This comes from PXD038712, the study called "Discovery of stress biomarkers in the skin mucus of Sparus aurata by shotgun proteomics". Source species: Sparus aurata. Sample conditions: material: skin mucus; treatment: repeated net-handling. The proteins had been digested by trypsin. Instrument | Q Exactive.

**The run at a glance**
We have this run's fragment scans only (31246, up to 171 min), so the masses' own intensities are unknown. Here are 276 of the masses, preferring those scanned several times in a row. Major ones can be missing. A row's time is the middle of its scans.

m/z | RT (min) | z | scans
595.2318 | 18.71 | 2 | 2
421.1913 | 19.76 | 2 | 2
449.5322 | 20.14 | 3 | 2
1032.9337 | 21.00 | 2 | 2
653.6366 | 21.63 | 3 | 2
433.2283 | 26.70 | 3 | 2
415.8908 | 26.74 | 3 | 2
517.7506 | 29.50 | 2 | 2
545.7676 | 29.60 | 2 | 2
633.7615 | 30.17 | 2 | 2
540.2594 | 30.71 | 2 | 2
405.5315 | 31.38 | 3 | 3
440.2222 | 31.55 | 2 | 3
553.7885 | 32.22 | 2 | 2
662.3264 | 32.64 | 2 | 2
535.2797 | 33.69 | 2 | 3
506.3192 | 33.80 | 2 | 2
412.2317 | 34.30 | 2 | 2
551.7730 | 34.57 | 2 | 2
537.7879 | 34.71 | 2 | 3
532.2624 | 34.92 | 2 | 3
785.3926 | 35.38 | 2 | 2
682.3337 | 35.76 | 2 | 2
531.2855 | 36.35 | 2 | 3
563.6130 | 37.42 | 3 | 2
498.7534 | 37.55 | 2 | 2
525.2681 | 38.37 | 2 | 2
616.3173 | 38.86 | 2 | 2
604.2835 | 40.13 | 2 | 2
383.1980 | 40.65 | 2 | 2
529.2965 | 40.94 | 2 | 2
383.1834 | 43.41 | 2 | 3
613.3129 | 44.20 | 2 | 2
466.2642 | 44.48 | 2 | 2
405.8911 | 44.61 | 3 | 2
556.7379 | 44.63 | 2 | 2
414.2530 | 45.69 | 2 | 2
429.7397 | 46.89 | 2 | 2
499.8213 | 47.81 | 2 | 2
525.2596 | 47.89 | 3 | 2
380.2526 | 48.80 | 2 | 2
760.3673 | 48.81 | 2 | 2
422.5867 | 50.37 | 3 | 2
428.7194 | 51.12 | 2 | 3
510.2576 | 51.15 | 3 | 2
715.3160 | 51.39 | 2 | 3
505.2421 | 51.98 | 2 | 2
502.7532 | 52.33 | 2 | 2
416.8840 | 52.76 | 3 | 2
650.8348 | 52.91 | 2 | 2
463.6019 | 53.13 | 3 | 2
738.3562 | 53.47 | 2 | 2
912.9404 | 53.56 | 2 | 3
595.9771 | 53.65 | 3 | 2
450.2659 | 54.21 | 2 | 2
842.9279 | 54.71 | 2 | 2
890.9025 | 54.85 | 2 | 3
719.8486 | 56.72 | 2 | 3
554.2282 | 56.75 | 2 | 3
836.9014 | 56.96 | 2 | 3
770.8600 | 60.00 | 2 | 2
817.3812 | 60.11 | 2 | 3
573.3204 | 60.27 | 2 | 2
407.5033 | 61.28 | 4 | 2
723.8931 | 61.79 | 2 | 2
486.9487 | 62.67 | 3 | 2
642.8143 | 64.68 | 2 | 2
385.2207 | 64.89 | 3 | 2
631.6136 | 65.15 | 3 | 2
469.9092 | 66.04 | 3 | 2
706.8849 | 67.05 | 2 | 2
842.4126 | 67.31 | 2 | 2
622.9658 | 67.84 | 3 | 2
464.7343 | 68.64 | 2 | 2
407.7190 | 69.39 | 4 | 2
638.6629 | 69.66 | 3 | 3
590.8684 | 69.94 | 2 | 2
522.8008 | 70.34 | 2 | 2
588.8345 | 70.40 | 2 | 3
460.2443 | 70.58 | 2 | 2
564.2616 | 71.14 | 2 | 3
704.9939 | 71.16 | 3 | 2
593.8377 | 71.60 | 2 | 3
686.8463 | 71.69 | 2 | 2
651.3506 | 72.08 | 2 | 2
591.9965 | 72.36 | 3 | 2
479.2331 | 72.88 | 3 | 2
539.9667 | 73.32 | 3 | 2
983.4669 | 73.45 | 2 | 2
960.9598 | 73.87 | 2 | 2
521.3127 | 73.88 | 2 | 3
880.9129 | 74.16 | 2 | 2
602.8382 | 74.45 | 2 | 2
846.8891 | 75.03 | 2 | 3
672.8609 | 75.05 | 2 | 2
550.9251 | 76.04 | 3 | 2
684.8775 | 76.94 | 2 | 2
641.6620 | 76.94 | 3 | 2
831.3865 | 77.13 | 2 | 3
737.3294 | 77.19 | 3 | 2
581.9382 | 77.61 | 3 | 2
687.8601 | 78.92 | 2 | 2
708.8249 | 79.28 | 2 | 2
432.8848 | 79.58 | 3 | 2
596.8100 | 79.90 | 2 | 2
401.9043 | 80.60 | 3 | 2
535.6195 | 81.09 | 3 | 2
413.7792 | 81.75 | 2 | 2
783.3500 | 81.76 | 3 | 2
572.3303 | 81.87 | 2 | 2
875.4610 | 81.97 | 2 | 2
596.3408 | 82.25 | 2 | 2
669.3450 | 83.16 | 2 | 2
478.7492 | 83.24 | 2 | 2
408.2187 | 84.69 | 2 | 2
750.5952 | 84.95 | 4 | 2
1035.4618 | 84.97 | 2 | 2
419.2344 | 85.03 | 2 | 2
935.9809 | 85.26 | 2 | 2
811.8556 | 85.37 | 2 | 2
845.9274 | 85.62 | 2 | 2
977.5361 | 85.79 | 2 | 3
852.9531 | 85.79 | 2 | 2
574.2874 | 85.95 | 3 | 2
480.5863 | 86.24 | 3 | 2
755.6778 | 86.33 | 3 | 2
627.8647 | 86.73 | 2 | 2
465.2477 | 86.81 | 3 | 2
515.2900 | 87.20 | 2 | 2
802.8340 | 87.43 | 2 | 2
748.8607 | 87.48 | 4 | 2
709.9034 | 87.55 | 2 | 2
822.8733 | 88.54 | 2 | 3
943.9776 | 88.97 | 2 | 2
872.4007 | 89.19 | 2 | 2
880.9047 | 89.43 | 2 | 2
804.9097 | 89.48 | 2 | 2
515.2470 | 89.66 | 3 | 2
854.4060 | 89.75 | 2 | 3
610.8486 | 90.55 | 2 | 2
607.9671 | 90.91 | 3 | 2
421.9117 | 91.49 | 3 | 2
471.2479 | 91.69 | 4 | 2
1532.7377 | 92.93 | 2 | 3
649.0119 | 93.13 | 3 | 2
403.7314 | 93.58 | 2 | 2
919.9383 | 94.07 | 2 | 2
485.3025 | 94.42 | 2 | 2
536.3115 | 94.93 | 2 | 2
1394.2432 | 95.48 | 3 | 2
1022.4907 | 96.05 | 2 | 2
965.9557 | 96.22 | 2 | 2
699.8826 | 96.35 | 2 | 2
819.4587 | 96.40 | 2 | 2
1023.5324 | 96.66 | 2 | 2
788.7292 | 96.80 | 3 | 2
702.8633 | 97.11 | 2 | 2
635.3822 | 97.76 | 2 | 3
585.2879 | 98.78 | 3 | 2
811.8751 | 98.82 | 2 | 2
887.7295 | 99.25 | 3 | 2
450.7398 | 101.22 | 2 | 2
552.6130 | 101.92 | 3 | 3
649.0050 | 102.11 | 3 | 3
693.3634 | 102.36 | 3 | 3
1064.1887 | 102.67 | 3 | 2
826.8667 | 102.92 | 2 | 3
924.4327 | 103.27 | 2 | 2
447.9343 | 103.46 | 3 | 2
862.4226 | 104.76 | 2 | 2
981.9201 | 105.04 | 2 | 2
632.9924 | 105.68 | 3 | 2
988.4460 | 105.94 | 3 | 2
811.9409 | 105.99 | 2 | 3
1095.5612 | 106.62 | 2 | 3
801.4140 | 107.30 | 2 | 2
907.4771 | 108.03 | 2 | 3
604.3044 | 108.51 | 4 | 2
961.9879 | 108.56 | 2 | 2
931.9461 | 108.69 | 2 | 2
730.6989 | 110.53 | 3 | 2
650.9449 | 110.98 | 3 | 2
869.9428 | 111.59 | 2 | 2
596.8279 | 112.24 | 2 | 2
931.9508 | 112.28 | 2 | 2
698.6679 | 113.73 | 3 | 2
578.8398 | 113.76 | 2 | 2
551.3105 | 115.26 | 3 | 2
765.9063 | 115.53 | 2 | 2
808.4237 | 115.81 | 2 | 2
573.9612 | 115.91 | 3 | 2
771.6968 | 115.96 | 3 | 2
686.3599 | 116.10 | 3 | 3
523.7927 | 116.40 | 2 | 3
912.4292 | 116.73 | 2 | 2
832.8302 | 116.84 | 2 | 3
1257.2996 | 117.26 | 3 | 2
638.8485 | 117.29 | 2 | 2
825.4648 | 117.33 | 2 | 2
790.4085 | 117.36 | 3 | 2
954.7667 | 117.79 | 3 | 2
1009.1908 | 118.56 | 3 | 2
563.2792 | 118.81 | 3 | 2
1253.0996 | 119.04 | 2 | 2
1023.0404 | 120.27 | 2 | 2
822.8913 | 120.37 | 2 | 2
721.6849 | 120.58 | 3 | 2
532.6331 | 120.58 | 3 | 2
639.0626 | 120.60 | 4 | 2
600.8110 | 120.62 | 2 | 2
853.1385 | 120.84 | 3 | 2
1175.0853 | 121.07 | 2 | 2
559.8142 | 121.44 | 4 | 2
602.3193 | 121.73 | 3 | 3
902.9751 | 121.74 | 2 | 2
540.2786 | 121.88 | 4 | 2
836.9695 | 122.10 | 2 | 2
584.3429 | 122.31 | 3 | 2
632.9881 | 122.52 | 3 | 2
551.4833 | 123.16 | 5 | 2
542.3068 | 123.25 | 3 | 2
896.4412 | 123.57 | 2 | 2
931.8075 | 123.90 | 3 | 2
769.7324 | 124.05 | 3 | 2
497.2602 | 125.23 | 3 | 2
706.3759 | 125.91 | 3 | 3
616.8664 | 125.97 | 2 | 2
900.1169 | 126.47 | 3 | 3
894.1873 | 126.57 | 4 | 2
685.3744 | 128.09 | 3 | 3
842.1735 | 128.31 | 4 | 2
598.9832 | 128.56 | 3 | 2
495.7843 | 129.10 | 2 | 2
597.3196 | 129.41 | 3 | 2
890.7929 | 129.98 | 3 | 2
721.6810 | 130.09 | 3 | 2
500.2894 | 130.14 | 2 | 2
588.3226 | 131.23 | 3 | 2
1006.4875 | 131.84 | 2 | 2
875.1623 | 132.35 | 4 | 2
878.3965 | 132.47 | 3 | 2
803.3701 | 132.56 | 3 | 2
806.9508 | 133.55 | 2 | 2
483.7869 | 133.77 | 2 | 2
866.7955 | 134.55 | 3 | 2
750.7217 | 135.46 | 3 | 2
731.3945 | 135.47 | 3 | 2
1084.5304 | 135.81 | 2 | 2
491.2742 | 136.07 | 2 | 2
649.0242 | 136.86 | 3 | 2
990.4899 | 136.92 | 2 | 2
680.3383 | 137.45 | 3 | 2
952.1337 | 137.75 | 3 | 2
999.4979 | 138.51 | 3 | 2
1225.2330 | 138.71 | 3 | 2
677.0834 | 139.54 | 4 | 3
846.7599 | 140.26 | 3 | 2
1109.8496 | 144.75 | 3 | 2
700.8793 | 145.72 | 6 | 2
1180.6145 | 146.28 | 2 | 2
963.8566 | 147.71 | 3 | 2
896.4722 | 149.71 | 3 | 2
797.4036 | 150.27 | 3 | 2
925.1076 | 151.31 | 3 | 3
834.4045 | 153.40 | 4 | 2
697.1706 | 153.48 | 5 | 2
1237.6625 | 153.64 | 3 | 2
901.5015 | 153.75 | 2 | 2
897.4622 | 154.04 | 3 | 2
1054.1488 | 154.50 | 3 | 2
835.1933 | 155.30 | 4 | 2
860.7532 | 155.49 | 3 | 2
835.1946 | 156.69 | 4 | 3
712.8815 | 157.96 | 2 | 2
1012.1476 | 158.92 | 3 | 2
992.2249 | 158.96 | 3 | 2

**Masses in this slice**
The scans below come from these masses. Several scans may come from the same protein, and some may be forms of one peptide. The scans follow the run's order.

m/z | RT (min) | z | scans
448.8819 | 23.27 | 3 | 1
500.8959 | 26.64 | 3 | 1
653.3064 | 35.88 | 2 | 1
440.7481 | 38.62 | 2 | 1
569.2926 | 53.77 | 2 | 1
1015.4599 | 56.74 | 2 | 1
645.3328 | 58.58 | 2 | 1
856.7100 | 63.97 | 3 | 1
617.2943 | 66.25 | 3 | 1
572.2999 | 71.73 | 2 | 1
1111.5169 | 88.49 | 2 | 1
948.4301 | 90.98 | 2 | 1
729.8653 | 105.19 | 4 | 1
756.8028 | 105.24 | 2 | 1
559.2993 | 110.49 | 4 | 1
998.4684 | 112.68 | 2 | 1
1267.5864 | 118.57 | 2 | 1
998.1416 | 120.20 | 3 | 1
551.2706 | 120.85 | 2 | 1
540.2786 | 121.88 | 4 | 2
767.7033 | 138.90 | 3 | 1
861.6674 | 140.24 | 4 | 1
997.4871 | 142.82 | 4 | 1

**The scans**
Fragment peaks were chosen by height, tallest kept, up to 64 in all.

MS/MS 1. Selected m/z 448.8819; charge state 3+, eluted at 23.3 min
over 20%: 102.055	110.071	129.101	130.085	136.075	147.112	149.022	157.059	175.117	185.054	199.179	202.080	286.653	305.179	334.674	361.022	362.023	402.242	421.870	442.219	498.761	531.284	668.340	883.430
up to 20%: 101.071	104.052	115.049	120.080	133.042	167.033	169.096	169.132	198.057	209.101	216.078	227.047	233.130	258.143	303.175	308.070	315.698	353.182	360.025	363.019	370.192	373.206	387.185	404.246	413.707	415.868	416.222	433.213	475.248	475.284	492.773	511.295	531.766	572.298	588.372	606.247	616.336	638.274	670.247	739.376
Fragment annotation:
- y1 +R, 175.117
- y2 +Q, 303.175
- y3 +V, 402.242
- y4 +E, 531.284
- y5 +H, 668.340
- y5(2+), 334.674
- y6 +A, 739.376
- y6(2+), 370.192
- y7(2+) +S, 413.707
- y8 +G, 883.430
- y8(2+), 442.219
- y9(2+) +L, 498.761
- b2 +SN, 202.080
- b6, 606.247
- y8-18(2+), 433.213
- b2-17, 185.054
- internal-LGS, 258.143
- Imm-Q, 101.071
- Imm-E, 102.055
- Imm-M, 104.052
- Imm-H, 110.071
Possible identities:
1) SNM[Oxidation]LGSAHEVQR | almost certain

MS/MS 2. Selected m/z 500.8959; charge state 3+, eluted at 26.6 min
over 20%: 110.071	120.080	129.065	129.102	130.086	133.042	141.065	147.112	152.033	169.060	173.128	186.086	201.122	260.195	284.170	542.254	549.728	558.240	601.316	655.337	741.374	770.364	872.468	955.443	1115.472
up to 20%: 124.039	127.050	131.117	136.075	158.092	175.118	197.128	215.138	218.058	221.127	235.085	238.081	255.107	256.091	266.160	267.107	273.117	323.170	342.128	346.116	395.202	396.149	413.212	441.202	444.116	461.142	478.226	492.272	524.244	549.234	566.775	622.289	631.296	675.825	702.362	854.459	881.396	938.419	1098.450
Fragment annotation:
- y1 +K, 147.112
- y2 +L, 260.195
- y5 +EHE, 655.337
- y6 +D, 770.364
- y9 +DET, 1115.472
- y9(2+), 558.240
- y1-18, 129.102
- y1-17, 130.086
- y9-17, 1098.450
- y9-18(2+), 549.234
- y9-17(2+), 549.728
- internal-EHE, 396.149
- Imm-H, 110.071
Possible identities:
1) KEQDETDEHELK | more likely than not
2) TVGHEVSC[Carbamidomethyl]PEETR | less likely
Another sequence also explains some of the peaks.

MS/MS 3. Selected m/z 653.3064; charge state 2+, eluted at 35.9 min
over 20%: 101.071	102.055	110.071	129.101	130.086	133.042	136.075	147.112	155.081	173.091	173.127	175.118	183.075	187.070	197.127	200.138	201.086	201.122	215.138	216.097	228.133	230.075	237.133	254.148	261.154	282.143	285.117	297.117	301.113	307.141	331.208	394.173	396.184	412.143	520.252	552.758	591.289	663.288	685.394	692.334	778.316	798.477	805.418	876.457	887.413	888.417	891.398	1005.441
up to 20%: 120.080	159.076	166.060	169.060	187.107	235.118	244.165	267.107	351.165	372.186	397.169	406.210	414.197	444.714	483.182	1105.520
Fragment annotation:
- y1 +K, 147.112
- y2 +C[Carbamidomethyl], 307.141
- y3 +V, 406.210
- y4 +N, 520.252
- y5 +A, 591.289
- y6 +T, 692.334
- y7 +L, 805.418
- y8 +A, 876.457
- y10 +ND, 1105.520
- b2 +EA, 201.086
- y1-18, 129.101
- y1-17, 130.086
- b2-18, 183.075
- b3-18, 297.117
- b4-18, 412.143
- b5-18, 483.182
- a1, 102.055
- a2, 173.091
- internal-AND, 301.113
- internal-NDAL, 414.197
- Imm-C(cam), 133.042
Possible identities:
1) EANDALTANVC[Carbamidomethyl]K | almost certain

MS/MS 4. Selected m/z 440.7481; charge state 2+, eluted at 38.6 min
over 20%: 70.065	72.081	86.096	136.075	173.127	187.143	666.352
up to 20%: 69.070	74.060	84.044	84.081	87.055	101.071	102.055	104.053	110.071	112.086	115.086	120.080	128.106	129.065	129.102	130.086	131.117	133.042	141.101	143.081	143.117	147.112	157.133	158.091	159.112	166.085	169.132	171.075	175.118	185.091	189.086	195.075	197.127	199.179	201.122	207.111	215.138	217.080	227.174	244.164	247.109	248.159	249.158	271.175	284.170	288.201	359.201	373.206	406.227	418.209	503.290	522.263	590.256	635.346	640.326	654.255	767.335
Fragment annotation:
- y1 +R, 175.118
- y2 +I, 288.201
- y4 +SQ, 503.290
- y5 +Y, 666.352
- b2 +TL, 215.138
- y1-17, 158.091
- y2-17, 271.175
- b2-18, 197.127
- a1, 74.060
- a2, 187.143
- Imm-Q-17, 84.044
- Imm-L/I, 86.096
- Imm-Q, 101.071
- Imm-R-17, 112.086
- Imm-Y, 136.075
Possible identities:
1) TLYSQIR | highly likely

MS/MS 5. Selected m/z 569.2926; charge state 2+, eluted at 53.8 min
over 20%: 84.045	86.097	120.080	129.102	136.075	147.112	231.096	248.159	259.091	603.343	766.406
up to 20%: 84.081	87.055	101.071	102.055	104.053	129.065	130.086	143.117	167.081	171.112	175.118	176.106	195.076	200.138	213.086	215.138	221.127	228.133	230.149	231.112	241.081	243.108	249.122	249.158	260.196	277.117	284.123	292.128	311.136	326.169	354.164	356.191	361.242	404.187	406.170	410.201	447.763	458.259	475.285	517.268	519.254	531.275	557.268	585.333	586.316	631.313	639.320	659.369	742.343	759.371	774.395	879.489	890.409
Fragment annotation:
- y1 +K, 147.112
- y2 +T, 248.159
- y3 +L, 361.242
- y4 +N, 475.285
- y5 +Q, 603.343
- y6 +Y, 766.406
- y7 +L, 879.489
- b2 +EE, 259.091
- y1-18, 129.102
- y1-17, 130.086
- y2-18, 230.149
- y4-17, 458.259
- y5-18, 585.333
- y5-17, 586.316
- b2-18, 241.081
- b3-18, 354.164
- a1, 102.055
- a2, 231.096
- internal-NL-28, 200.138
- internal-LT, 215.138
- internal-NL, 228.133
- internal-QN, 243.108
- internal-YQ, 292.128
- internal-QNL, 356.191
- internal-YQN, 406.170
- internal-LYQN, 519.254
- Imm-E-18, 84.045
- Imm-K-17, 84.081
- Imm-L/I, 86.097
- Imm-N, 87.055
- Imm-Q, 101.071
- Imm-Y, 136.075
Possible identities:
1) EELYQNLTK | almost certain

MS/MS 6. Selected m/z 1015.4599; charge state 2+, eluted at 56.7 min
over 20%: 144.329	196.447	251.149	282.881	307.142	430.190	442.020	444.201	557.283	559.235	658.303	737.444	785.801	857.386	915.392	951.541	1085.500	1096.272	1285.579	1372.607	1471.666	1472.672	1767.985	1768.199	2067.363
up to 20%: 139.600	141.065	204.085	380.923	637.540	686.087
Fragment annotation:
- y2 +C[Carbamidomethyl]K, 307.142
- y3 +H, 444.201
- y4 +L, 557.283
- y8, 857.386
- y10 +DL, 1085.500
- y12 +AE, 1285.579
- y13 +S, 1372.607
- y14 +V, 1471.666
- b5, 430.190
- b6 +E, 559.235
- b7 +V, 658.303
- internal-LH, 251.149
- y14 isotope, 1472.672
Possible identities:
1) AATGEEVSAEDLGGADLHC[Carbamidomethyl]K | highly likely

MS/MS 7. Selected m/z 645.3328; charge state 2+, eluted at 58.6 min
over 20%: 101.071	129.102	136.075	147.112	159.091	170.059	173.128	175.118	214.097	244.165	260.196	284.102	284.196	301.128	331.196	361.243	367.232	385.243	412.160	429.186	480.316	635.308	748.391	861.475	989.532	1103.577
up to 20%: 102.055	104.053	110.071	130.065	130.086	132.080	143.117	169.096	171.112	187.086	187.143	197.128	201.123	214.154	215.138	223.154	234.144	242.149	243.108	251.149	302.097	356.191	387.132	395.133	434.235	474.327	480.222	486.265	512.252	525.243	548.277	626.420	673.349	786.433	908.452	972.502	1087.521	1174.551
Fragment annotation:
- y1 +R, 175.118
- y4 +STA, 434.235
- y5 +N, 548.277
- y6 +S, 635.308
- y7 +L, 748.391
- y8 +L, 861.475
- y9 +Q, 989.532
- y10 +N, 1103.577
- b2 +WN, 301.128
- b3 +Q, 429.186
- y9-17, 972.502
- y9-18(2+), 486.265
- b2-17, 284.102
- b3-17, 412.160
- b4-17, 525.243
- internal-LS-28, 173.128
- internal-LS, 201.123
- internal-QL-28, 214.154
- internal-QL, 242.149
- internal-NQ, 243.108
- internal-NQL, 356.191
- Imm-Q, 101.071
- Imm-W, 159.091
Possible identities:
1) WNQLLSNSTAR | almost certain

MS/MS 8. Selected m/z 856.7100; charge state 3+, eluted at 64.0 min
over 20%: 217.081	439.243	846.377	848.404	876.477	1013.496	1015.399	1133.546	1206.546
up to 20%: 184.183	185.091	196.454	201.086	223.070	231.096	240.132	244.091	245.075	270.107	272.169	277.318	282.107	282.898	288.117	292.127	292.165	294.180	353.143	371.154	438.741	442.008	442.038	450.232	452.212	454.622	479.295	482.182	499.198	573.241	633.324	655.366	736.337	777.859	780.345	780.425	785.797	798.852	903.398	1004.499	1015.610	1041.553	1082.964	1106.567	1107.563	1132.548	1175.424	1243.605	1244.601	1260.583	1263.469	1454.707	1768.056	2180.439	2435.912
Fragment annotation:
- y2 +FK, 294.180
- y8, 876.477
- y8(2+), 438.741
- y10 +TE, 1106.567
- b2 +EA, 201.086
- b9, 1015.399
- b10 +C[Carbamidomethyl], 1175.424
- y19-17(2+), 1082.964
- b9-18(2+), 499.198
- internal-PDG, 270.107
- internal-SEA, 288.117
- internal-PDGT, 371.154
- y10 isotope, 1107.563
Possible identities:
1) EAADRDQNDC[Carbamidomethyl]SEATEPDGTVIFK | highly likely

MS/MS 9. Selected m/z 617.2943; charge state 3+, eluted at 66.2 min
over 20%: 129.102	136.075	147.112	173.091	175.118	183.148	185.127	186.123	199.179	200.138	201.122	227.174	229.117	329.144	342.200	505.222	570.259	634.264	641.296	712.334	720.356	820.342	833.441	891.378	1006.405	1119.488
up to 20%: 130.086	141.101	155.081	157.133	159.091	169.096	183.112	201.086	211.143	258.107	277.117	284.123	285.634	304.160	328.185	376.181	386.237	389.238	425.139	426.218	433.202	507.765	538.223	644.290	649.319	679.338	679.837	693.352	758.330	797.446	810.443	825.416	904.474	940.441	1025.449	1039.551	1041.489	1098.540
Fragment annotation:
- y1 +R, 175.118
- y2 +E, 304.160
- y3 +E, 433.202
- y4 +H, 570.259
- y4(2+), 285.634
- y5 +A, 641.296
- y6 +A, 712.334
- y7 +L, 825.416
- y8 +D, 940.441
- y9 +T, 1041.489
- b8, 1025.449
Possible identities:
1) KFEEFQTDLAAHEER | almost certain

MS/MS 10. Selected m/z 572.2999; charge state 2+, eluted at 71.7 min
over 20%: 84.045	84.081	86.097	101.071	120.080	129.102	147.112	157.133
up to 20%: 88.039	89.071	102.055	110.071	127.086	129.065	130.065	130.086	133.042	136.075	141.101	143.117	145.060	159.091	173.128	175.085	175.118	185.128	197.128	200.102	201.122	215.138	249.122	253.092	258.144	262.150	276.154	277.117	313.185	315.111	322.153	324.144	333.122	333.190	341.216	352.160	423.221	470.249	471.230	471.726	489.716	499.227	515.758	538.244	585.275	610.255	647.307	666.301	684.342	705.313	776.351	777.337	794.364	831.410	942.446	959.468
Fragment annotation:
- y1 +K, 147.112
- y2 +W, 333.190
- y3 +H, 470.249
- y4 +D, 585.275
- y5 +V, 684.342
- y6 +F, 831.410
- y7 +Q, 959.468
- y8(2+) +A, 515.758
- b2 +LA, 185.128
- b3 +Q, 313.185
- y1-18, 129.102
- y1-17, 130.086
- y7-17, 942.446
- y7-18(2+), 471.230
- y7-17(2+), 471.726
- a2, 157.133
- internal-AQ, 200.102
- internal-DH, 253.092
- internal-HW, 324.144
- internal-VDH, 352.160
- internal-FVDH, 499.227
- Imm-Q-17, 84.045
- Imm-K-17, 84.081
- Imm-L/I, 86.097
- Imm-D, 88.039
- Imm-Q, 101.071
- Imm-H, 110.071
- Imm-F, 120.080
- Imm-W, 159.091
Possible identities:
1) LAQFVDHWK | almost certain

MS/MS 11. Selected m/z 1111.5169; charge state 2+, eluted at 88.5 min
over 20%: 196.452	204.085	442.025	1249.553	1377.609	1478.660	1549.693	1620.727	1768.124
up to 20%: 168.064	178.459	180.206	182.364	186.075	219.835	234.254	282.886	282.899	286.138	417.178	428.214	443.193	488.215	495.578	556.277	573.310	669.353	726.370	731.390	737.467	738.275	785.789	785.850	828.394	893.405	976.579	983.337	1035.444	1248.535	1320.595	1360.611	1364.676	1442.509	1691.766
Fragment annotation:
- y8, 893.405
- y12, 1249.553
- y13 +A, 1320.595
- y14 +G, 1377.609
- y15 +T, 1478.660
- y16 +A, 1549.693
- y17 +A, 1620.727
- y18 +A, 1691.766
- b4, 417.178
- internal-LGD, 286.138
Possible identities:
1) MLGDIAAATGAPMGASNTNSTNR isolated at M+1 | highly likely

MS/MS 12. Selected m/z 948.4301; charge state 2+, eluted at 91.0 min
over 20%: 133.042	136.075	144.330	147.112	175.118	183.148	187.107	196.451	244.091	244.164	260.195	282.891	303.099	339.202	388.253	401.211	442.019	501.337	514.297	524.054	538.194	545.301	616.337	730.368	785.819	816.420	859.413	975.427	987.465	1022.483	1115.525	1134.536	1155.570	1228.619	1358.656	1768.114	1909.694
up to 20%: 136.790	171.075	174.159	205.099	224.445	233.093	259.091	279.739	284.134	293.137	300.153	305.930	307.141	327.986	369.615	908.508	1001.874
Fragment annotation:
- y1 +R, 175.118
- y3 +PE, 401.211
- y4 +I, 514.297
- y6 +TD, 730.368
- y7 +E, 859.413
- y8 +Q, 987.465
- y9 +Q, 1115.525
- y10 +I, 1228.619
- b4, 538.194
- a1, 133.042
Possible identities:
1) C[Carbamidomethyl]TFEEIQQETDIPER isolated at M+1 | almost certain

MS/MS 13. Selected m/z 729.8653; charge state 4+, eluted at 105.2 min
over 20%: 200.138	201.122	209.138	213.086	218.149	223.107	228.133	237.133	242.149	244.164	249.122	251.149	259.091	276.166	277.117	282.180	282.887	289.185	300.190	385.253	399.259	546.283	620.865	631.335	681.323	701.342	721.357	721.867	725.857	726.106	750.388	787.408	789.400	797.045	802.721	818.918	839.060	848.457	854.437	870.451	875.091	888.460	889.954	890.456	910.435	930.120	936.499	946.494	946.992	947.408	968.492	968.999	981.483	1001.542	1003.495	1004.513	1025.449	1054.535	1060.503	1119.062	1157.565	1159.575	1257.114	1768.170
Fragment annotation:
- y2 +AK, 218.149
- y3 +A, 289.185
- y13(2+), 750.388
- y14(2+) +H, 818.918
- y14(3+), 546.283
- y15(2+) +A, 854.437
- y16(2+) +A, 889.954
- y17(2+) +L, 946.494
- y17(3+), 631.335
- y19(2+) +TD, 1054.535
- y24(3+), 930.120
- b2 +KF, 276.166
- b5 +EEF, 681.323
- b7 +QT, 910.435
- b8 +D, 1025.449
- b21(3+), 839.060
- y2-18, 200.138
- y2-17, 201.122
- y16(2+) isotope, 890.456
- y17(2+) isotope, 946.992
Possible identities:
1) KFEEFQTDLAAHEERVNEVNQLAAK | almost certain

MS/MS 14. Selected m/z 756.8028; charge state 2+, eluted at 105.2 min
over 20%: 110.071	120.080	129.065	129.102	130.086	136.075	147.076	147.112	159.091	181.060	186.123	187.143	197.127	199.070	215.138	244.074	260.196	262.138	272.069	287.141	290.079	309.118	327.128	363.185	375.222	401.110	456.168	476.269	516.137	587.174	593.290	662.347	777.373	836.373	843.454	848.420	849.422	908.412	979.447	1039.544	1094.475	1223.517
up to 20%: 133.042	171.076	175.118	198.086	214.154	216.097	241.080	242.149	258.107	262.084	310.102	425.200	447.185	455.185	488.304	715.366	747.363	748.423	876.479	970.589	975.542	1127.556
Fragment annotation:
- y1 +K, 147.112
- y2 +D, 262.138
- y3 +T, 363.185
- y4 +I, 476.269
- y5 +W, 662.347
- y6 +D, 777.373
- y7 +M, 908.412
- y8 +A, 979.447
- y9 +D, 1094.475
- y10 +E, 1223.517
- b2 +EC[Carbamidomethyl], 290.079
- y1-18, 129.102
- y1-17, 130.086
- b2-18, 272.069
- b3-18, 401.110
- b4-18, 516.137
- b5-18, 587.174
- a2, 262.084
- internal-IT-28, 187.143
- internal-IT-18, 197.127
- internal-IT, 215.138
- Imm-C(cam), 133.042
- Imm-W, 159.091
Possible identities:
1) EC[Carbamidomethyl]EDAMDWITDK | almost certain

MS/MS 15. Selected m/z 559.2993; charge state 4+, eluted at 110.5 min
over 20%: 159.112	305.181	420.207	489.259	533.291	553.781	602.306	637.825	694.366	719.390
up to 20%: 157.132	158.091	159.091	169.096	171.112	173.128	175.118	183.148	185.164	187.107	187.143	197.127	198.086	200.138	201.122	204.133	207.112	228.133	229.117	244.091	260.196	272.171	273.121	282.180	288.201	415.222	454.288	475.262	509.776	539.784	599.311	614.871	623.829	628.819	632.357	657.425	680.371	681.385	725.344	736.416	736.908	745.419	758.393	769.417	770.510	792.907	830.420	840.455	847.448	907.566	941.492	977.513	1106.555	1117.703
Fragment annotation:
- y2 +GK, 204.133
- y3 +T, 305.181
- y4 +D, 420.207
- y5 +L, 533.291
- y6 +V, 632.357
- y7 +S, 719.390
- y8 +Q, 847.448
- b5, 599.311
- b7 +LG, 769.417
- b8 +A, 840.455
- b9 +H, 977.513
- b9(2+), 489.259
- b10 +E, 1106.555
- b10(2+), 553.781
- b11(2+) +P, 602.306
- b12(2+) +A, 637.825
- b13(2+) +I, 694.366
- b14(2+) +Q, 758.393
- y2-17, 187.107
- y8-17, 830.420
- y8-18(2+), 415.222
- b12-18(2+), 628.819
- b15-18(2+), 792.907
- internal-PA, 169.096
- internal-LG, 171.112
- internal-LD-28, 201.122
- internal-LD, 229.117
- internal-PAI, 282.180
Possible identities:
1) RLEAELGAHEPAIQSVLDTGK | almost certain

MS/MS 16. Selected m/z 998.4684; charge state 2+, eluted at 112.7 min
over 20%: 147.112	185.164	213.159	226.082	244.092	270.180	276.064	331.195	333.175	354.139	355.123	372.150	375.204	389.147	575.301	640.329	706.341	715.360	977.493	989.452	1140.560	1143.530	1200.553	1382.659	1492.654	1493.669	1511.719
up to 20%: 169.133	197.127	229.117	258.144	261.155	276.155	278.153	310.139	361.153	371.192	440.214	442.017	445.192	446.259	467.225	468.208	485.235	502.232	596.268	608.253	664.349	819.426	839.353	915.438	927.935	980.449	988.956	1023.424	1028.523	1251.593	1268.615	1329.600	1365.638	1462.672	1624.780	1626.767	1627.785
Fragment annotation:
- y1 +K, 147.112
- y2 +E, 276.155
- y3 +G, 333.175
- y4 +L, 446.259
- y5 +E, 575.301
- y6 +M, 706.341
- y7 +L, 819.426
- y9 +GT, 977.493
- y10 +Y, 1140.560
- y11 +Q, 1268.615
- y12 +N, 1382.659
- y14 +IE, 1624.780
- b2 +QD, 244.092
- b3 +Q, 372.150
- b4 +I, 485.235
- y2-18, 258.144
- y11-17, 1251.593
- y12-17, 1365.638
- b2-18, 226.082
- b3-18, 354.139
- b3-17, 355.123
- b4-18, 467.225
- b4-17, 468.208
- b5-18, 596.268
- b7-17, 839.353
- precursor-18(2+), 989.452
- internal-QIE, 371.192
Possible identities:
1) QDQIENQYGTLMELGEK | almost certain

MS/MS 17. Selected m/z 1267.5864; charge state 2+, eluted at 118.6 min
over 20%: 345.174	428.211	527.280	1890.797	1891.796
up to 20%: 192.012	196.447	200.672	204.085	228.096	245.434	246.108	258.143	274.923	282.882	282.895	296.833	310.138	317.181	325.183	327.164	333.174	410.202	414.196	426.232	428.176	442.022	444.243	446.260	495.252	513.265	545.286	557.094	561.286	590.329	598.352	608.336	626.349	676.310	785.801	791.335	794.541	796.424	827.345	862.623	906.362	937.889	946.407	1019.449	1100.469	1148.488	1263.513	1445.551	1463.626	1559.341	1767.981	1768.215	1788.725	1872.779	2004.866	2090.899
Fragment annotation:
- y3 +GEK, 333.174
- y4 +L, 446.260
- y5 +D, 561.286
- y6 +D, 676.310
- y7 +D, 791.335
- y8 +D, 906.362
- y9 +L, 1019.449
- y10 +E, 1148.488
- y11 +D, 1263.513
- y13 +SL, 1463.626
- y17, 1890.797
- y19 +SI, 2090.899
- b3 +STG, 246.108
- b4 +V, 345.174
- b5 +V, 444.243
- y2-18, 258.143
- y17-18, 1872.779
- b3-18, 228.096
- b4-18, 327.164
- b5-18, 426.232
- b6-18, 513.265
- b7-18, 626.349
- a4, 317.181
- internal-PSNE, 428.176
- y17 isotope, 1891.796
Possible identities:
1) STGVVSIPSNESLDELDDDDLGEK | almost certain

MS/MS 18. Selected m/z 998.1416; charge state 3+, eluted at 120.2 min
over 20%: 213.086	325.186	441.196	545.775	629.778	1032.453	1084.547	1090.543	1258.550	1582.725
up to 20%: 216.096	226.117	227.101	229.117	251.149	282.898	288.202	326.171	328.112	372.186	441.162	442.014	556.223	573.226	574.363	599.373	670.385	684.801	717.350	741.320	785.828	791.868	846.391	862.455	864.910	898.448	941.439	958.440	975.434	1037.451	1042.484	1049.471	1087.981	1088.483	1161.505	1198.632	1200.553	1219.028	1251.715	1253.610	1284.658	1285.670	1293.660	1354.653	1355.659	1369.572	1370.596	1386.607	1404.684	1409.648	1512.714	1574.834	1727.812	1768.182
Fragment annotation:
- y2 +LR, 288.202
- y6, 717.350
- y7 +E, 846.391
- y8 +E, 975.434
- y9 +G, 1032.453
- y10 +E, 1161.505
- y11 +P, 1258.550
- y11(2+), 629.778
- y12 +Q, 1386.607
- y14 +PV, 1582.725
- y14(2+), 791.868
- b9, 1049.471
- b12 +FNV, 1409.648
- y12-17, 1369.572
- y12-18(2+), 684.801
- internal-PVQ, 325.186
Possible identities:
1) LLSQEEGEYFNVPVQPEGEEGNEELR isolated at M+1 | highly likely

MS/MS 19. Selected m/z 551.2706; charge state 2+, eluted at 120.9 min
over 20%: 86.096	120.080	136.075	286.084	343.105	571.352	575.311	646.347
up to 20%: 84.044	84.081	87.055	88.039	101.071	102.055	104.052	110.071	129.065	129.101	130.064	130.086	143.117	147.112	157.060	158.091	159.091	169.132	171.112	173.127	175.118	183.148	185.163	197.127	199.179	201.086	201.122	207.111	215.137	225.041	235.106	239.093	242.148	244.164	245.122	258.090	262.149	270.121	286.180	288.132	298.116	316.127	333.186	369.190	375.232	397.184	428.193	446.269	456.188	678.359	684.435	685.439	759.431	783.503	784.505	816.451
Fragment annotation:
- y1 +R, 175.118
- y2 +S, 262.149
- y3 +A, 333.186
- y4 +L, 446.269
- y5 +E, 575.311
- y6 +A, 646.347
- y7 +L, 759.431
- y8 +G, 816.451
- b3 +C[Pyro-carbamidomethyl]AA, 286.084
- b4 +G, 343.105
- b5 +L, 456.188
- y1-17, 158.091
- y2-17, 245.122
- a3, 258.090
- a5, 428.193
- internal-AG-28, 101.071
- internal-AG, 129.065
- internal-GL-28, 143.117
- internal-GL, 171.112
- internal-AE, 201.086
- internal-AGL, 242.148
- Imm-E-18, 84.044
- Imm-L/I, 86.096
- Imm-E, 102.055
Possible identities:
1) C[Pyro-carbamidomethyl]AAGLAELASR | more likely than not

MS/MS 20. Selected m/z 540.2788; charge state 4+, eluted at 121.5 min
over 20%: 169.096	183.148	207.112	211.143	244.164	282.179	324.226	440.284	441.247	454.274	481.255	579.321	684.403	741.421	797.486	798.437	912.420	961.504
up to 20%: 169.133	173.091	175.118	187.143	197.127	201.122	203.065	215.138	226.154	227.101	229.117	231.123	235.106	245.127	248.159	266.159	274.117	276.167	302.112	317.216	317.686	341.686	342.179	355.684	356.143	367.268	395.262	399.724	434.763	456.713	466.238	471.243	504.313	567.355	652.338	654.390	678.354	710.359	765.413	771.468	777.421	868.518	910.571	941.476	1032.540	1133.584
Fragment annotation:
- y3 +GLK, 317.216
- y4 +H, 454.274
- y5 +I, 567.355
- y6 +S, 654.390
- y7 +S, 741.421
- y8 +G, 798.437
- y8(2+), 399.724
- y9 +Y, 961.504
- y9(2+), 481.255
- y10 +A, 1032.540
- y11 +T, 1133.584
- b2 +KH, 266.159
- b4 +EA, 466.238
- b5 +L, 579.321
- b6 +M, 710.359
- b6(2+), 355.684
- b8 +SD, 912.420
- b8(2+), 456.713
Possible identities:
1) KHEALMSDLTAYGSSIHGLK | almost certain

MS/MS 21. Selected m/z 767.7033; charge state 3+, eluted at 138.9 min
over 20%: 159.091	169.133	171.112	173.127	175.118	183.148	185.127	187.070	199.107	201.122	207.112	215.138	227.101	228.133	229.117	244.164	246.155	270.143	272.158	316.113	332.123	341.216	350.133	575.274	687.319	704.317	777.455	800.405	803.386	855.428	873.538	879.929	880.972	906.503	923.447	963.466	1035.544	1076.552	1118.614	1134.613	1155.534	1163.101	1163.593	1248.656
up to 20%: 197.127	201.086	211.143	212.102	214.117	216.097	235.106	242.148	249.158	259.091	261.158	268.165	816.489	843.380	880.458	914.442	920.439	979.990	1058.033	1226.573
Fragment annotation:
- y2 +PK, 244.164
- y3 +P, 341.216
- y3(2+), 171.112
- b2 +FS, 235.106
- b3 +D, 350.133
- b3-18, 332.123
- a2, 207.112
Possible identities:
1) FSDLFSLAEEYEDSQAKPPK | about even
Further peaks fit a co-eluting peptide: GLTPTGTLPLGVLSGGRPSLESATVEAEEAR/4 at m/z 767.16, with y1 175.118, y2 246.155, b3 272.158, y5 575.274, y6 704.317, y7 803.386

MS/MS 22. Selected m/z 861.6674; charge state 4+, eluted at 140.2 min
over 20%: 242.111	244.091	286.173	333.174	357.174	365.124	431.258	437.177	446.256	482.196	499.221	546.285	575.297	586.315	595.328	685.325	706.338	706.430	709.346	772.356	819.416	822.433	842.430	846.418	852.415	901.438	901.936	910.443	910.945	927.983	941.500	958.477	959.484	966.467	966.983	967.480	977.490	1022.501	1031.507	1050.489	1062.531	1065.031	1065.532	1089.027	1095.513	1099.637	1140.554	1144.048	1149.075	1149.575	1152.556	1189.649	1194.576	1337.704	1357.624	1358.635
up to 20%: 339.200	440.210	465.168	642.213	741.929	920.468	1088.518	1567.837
Against scan 16, the neutral mass is about 1447.72 Da heavier. Shared peaks include that scan's y3, y4, y5, y6, y7, y9 and y10.
Fragment annotation:
- y3 +GEK, 333.174
- y4 +L, 446.256
- y5 +E, 575.297
- y6 +M, 706.338
- y7 +L, 819.416
- y8 +T, 920.468
- y9 +G, 977.490
- y10 +Y, 1140.554
- b2 +EN, 244.091
- b3 +L, 357.174
- b15(2+), 846.418
- b16(2+) +Q, 910.443
- b17(2+) +I, 966.983
- b18(2+) +E, 1031.507
- b19(2+) +N, 1088.518
- b20(2+) +Q, 1152.556
- y9-18, 959.484
- b16-18(2+), 901.438
- b16-17(2+), 901.936
- b17-17(2+), 958.477
- b18-18(2+), 1022.501
- b20-17(2+), 1144.048
- b16(2+) isotope, 910.945
- b17(2+) isotope, 967.480
- b19(2+) isotope, 1089.027
Possible identities:
1) ENLLDEHGSIALRQDQIENQYGTLMELGEK | highly likely

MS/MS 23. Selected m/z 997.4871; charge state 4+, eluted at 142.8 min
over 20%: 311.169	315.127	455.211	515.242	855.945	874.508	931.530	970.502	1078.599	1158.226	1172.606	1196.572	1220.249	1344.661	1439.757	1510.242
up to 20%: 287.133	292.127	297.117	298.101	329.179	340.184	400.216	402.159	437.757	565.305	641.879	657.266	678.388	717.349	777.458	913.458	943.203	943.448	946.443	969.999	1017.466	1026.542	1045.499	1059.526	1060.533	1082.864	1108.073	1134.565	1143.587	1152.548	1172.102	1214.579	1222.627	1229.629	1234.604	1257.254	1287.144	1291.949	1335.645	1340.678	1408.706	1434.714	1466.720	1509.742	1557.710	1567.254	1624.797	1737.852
Fragment annotation:
- y4, 565.305
- y5 +L, 678.388
- y6 +V, 777.458
- y7 +P, 874.508
- y7(2+), 437.757
- y8 +G, 931.530
- y9 +F, 1078.599
- y12 +PTY, 1439.757
- y14(2+) +RD, 855.945
- y15(2+) +D, 913.458
- y16(2+) +I, 969.999
- y17(2+) +L, 1026.542
- y18(2+) +Y, 1108.073
- y19(2+) +A, 1143.587
- y20(2+) +G, 1172.102
- y21(2+) +T, 1222.627
- y22(2+) +E, 1287.144
- y23(2+) +D, 1344.661
- y24(2+) +K, 1408.706
- y26(2+) +SD, 1509.742
- y27(2+) +D, 1567.254
- y28(3+) +L, 1082.864
- y30(3+) +PE, 1158.226
- y31(3+) +D, 1196.572
- y32(3+) +A, 1220.249
- y34(3+) +SQ, 1291.949
- b3 +LSQ, 329.179
- b4 +A, 400.216
- b5 +D, 515.242
- y23-18(2+), 1335.645
- b3-18, 311.169
- internal-SQA, 287.133
- internal-GAY, 292.127
- internal-QAD, 315.127
- internal-PEL, 340.184
- internal-SQAD, 402.159
- internal-DPEL, 455.211
- internal-PELDSD, 657.266
- y16(2+) isotope, 970.502
- y20(2+) isotope, 1172.606
- y26(2+) isotope, 1510.242
Possible identities:
1) LSQADPELDSDKDETGAYLIDRDPTYFGPVLNYLR | almost certain

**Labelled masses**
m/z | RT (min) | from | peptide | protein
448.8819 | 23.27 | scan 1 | SNM[Oxidation]LGSAHEVQR | SPTAN1
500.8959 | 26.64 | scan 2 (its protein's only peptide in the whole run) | KEQDETDEHELK (uncertain) | Zinc finger protein 462-like (A0A671UGB2), if the peptide is right (rests on one peptide)
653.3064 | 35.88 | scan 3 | EANDALTANVC[Carbamidomethyl]K | INTS3
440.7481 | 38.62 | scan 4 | TLYSQIR | GPS1
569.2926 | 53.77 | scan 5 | EELYQNLTK | SPTAN1
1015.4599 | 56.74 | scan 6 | AATGEEVSAEDLGGADLHC[Carbamidomethyl]K | MCCC2
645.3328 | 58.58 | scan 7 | WNQLLSNSTAR | SPTAN1
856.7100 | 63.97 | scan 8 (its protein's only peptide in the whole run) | EAADRDQNDC[Carbamidomethyl]SEATEPDGTVIFK | NACHT domain-containing protein (A0A671YGM1) (rests on one peptide)
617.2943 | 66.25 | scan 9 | KFEEFQTDLAAHEER | SPTAN1
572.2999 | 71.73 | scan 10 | LAQFVDHWK | SPTAN1
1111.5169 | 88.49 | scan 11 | MLGDIAAATGAPMGASNTNSTNR isolated at M+1 | PAWR
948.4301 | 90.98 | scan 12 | C[Carbamidomethyl]TFEEIQQETDIPER isolated at M+1 | CUL3
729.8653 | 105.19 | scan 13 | KFEEFQTDLAAHEERVNEVNQLAAK | SPTAN1
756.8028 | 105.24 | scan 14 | EC[Carbamidomethyl]EDAMDWITDK | SPTAN1
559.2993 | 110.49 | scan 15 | RLEAELGAHEPAIQSVLDTGK | SPTAN1
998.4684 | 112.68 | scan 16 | QDQIENQYGTLMELGEK | SPTAN1
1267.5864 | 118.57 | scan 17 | STGVVSIPSNESLDELDDDDLGEK | PAWR
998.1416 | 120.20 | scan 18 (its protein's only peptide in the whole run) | LLSQEEGEYFNVPVQPEGEEGNEELR isolated at M+1 | PRKCB (rests on one peptide)
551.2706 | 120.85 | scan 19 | C[Pyro-carbamidomethyl]AAGLAELASR (uncertain) | GPS1, if the peptide is right
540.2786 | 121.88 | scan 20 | KHEALMSDLTAYGSSIHGLK | SPTAN1
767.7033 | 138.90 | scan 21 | FSDLFSLAEEYEDSQAKPPK (uncertain) | INTS3, if the peptide is right
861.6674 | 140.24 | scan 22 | ENLLDEHGSIALRQDQIENQYGTLMELGEK | SPTAN1
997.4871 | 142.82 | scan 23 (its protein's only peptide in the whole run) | LSQADPELDSDKDETGAYLIDRDPTYFGPVLNYLR | KCTD5 (rests on one peptide)

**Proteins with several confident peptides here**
- Scans 1, 5, 7, 9, 10, 13, 14, 15, 16, 20 and 22: 11 peptides of Spectrin alpha chain, non-erythrocytic 1 (SPTAN1, A0A671Y1M2). These scans cover residues 157-168, 190-214, 931-950, 1033-1062, 1209-1220, 1796-1816, 1833-1841, 2053-2063 and 2436-2444 of its 2481 residues.
- Scans 11 and 17: 2 peptides of PRKC, apoptosis, WT1, regulator (PAWR, A0A671XCL4). These scans cover residues 29-51 and 177-200 of its 345 residues.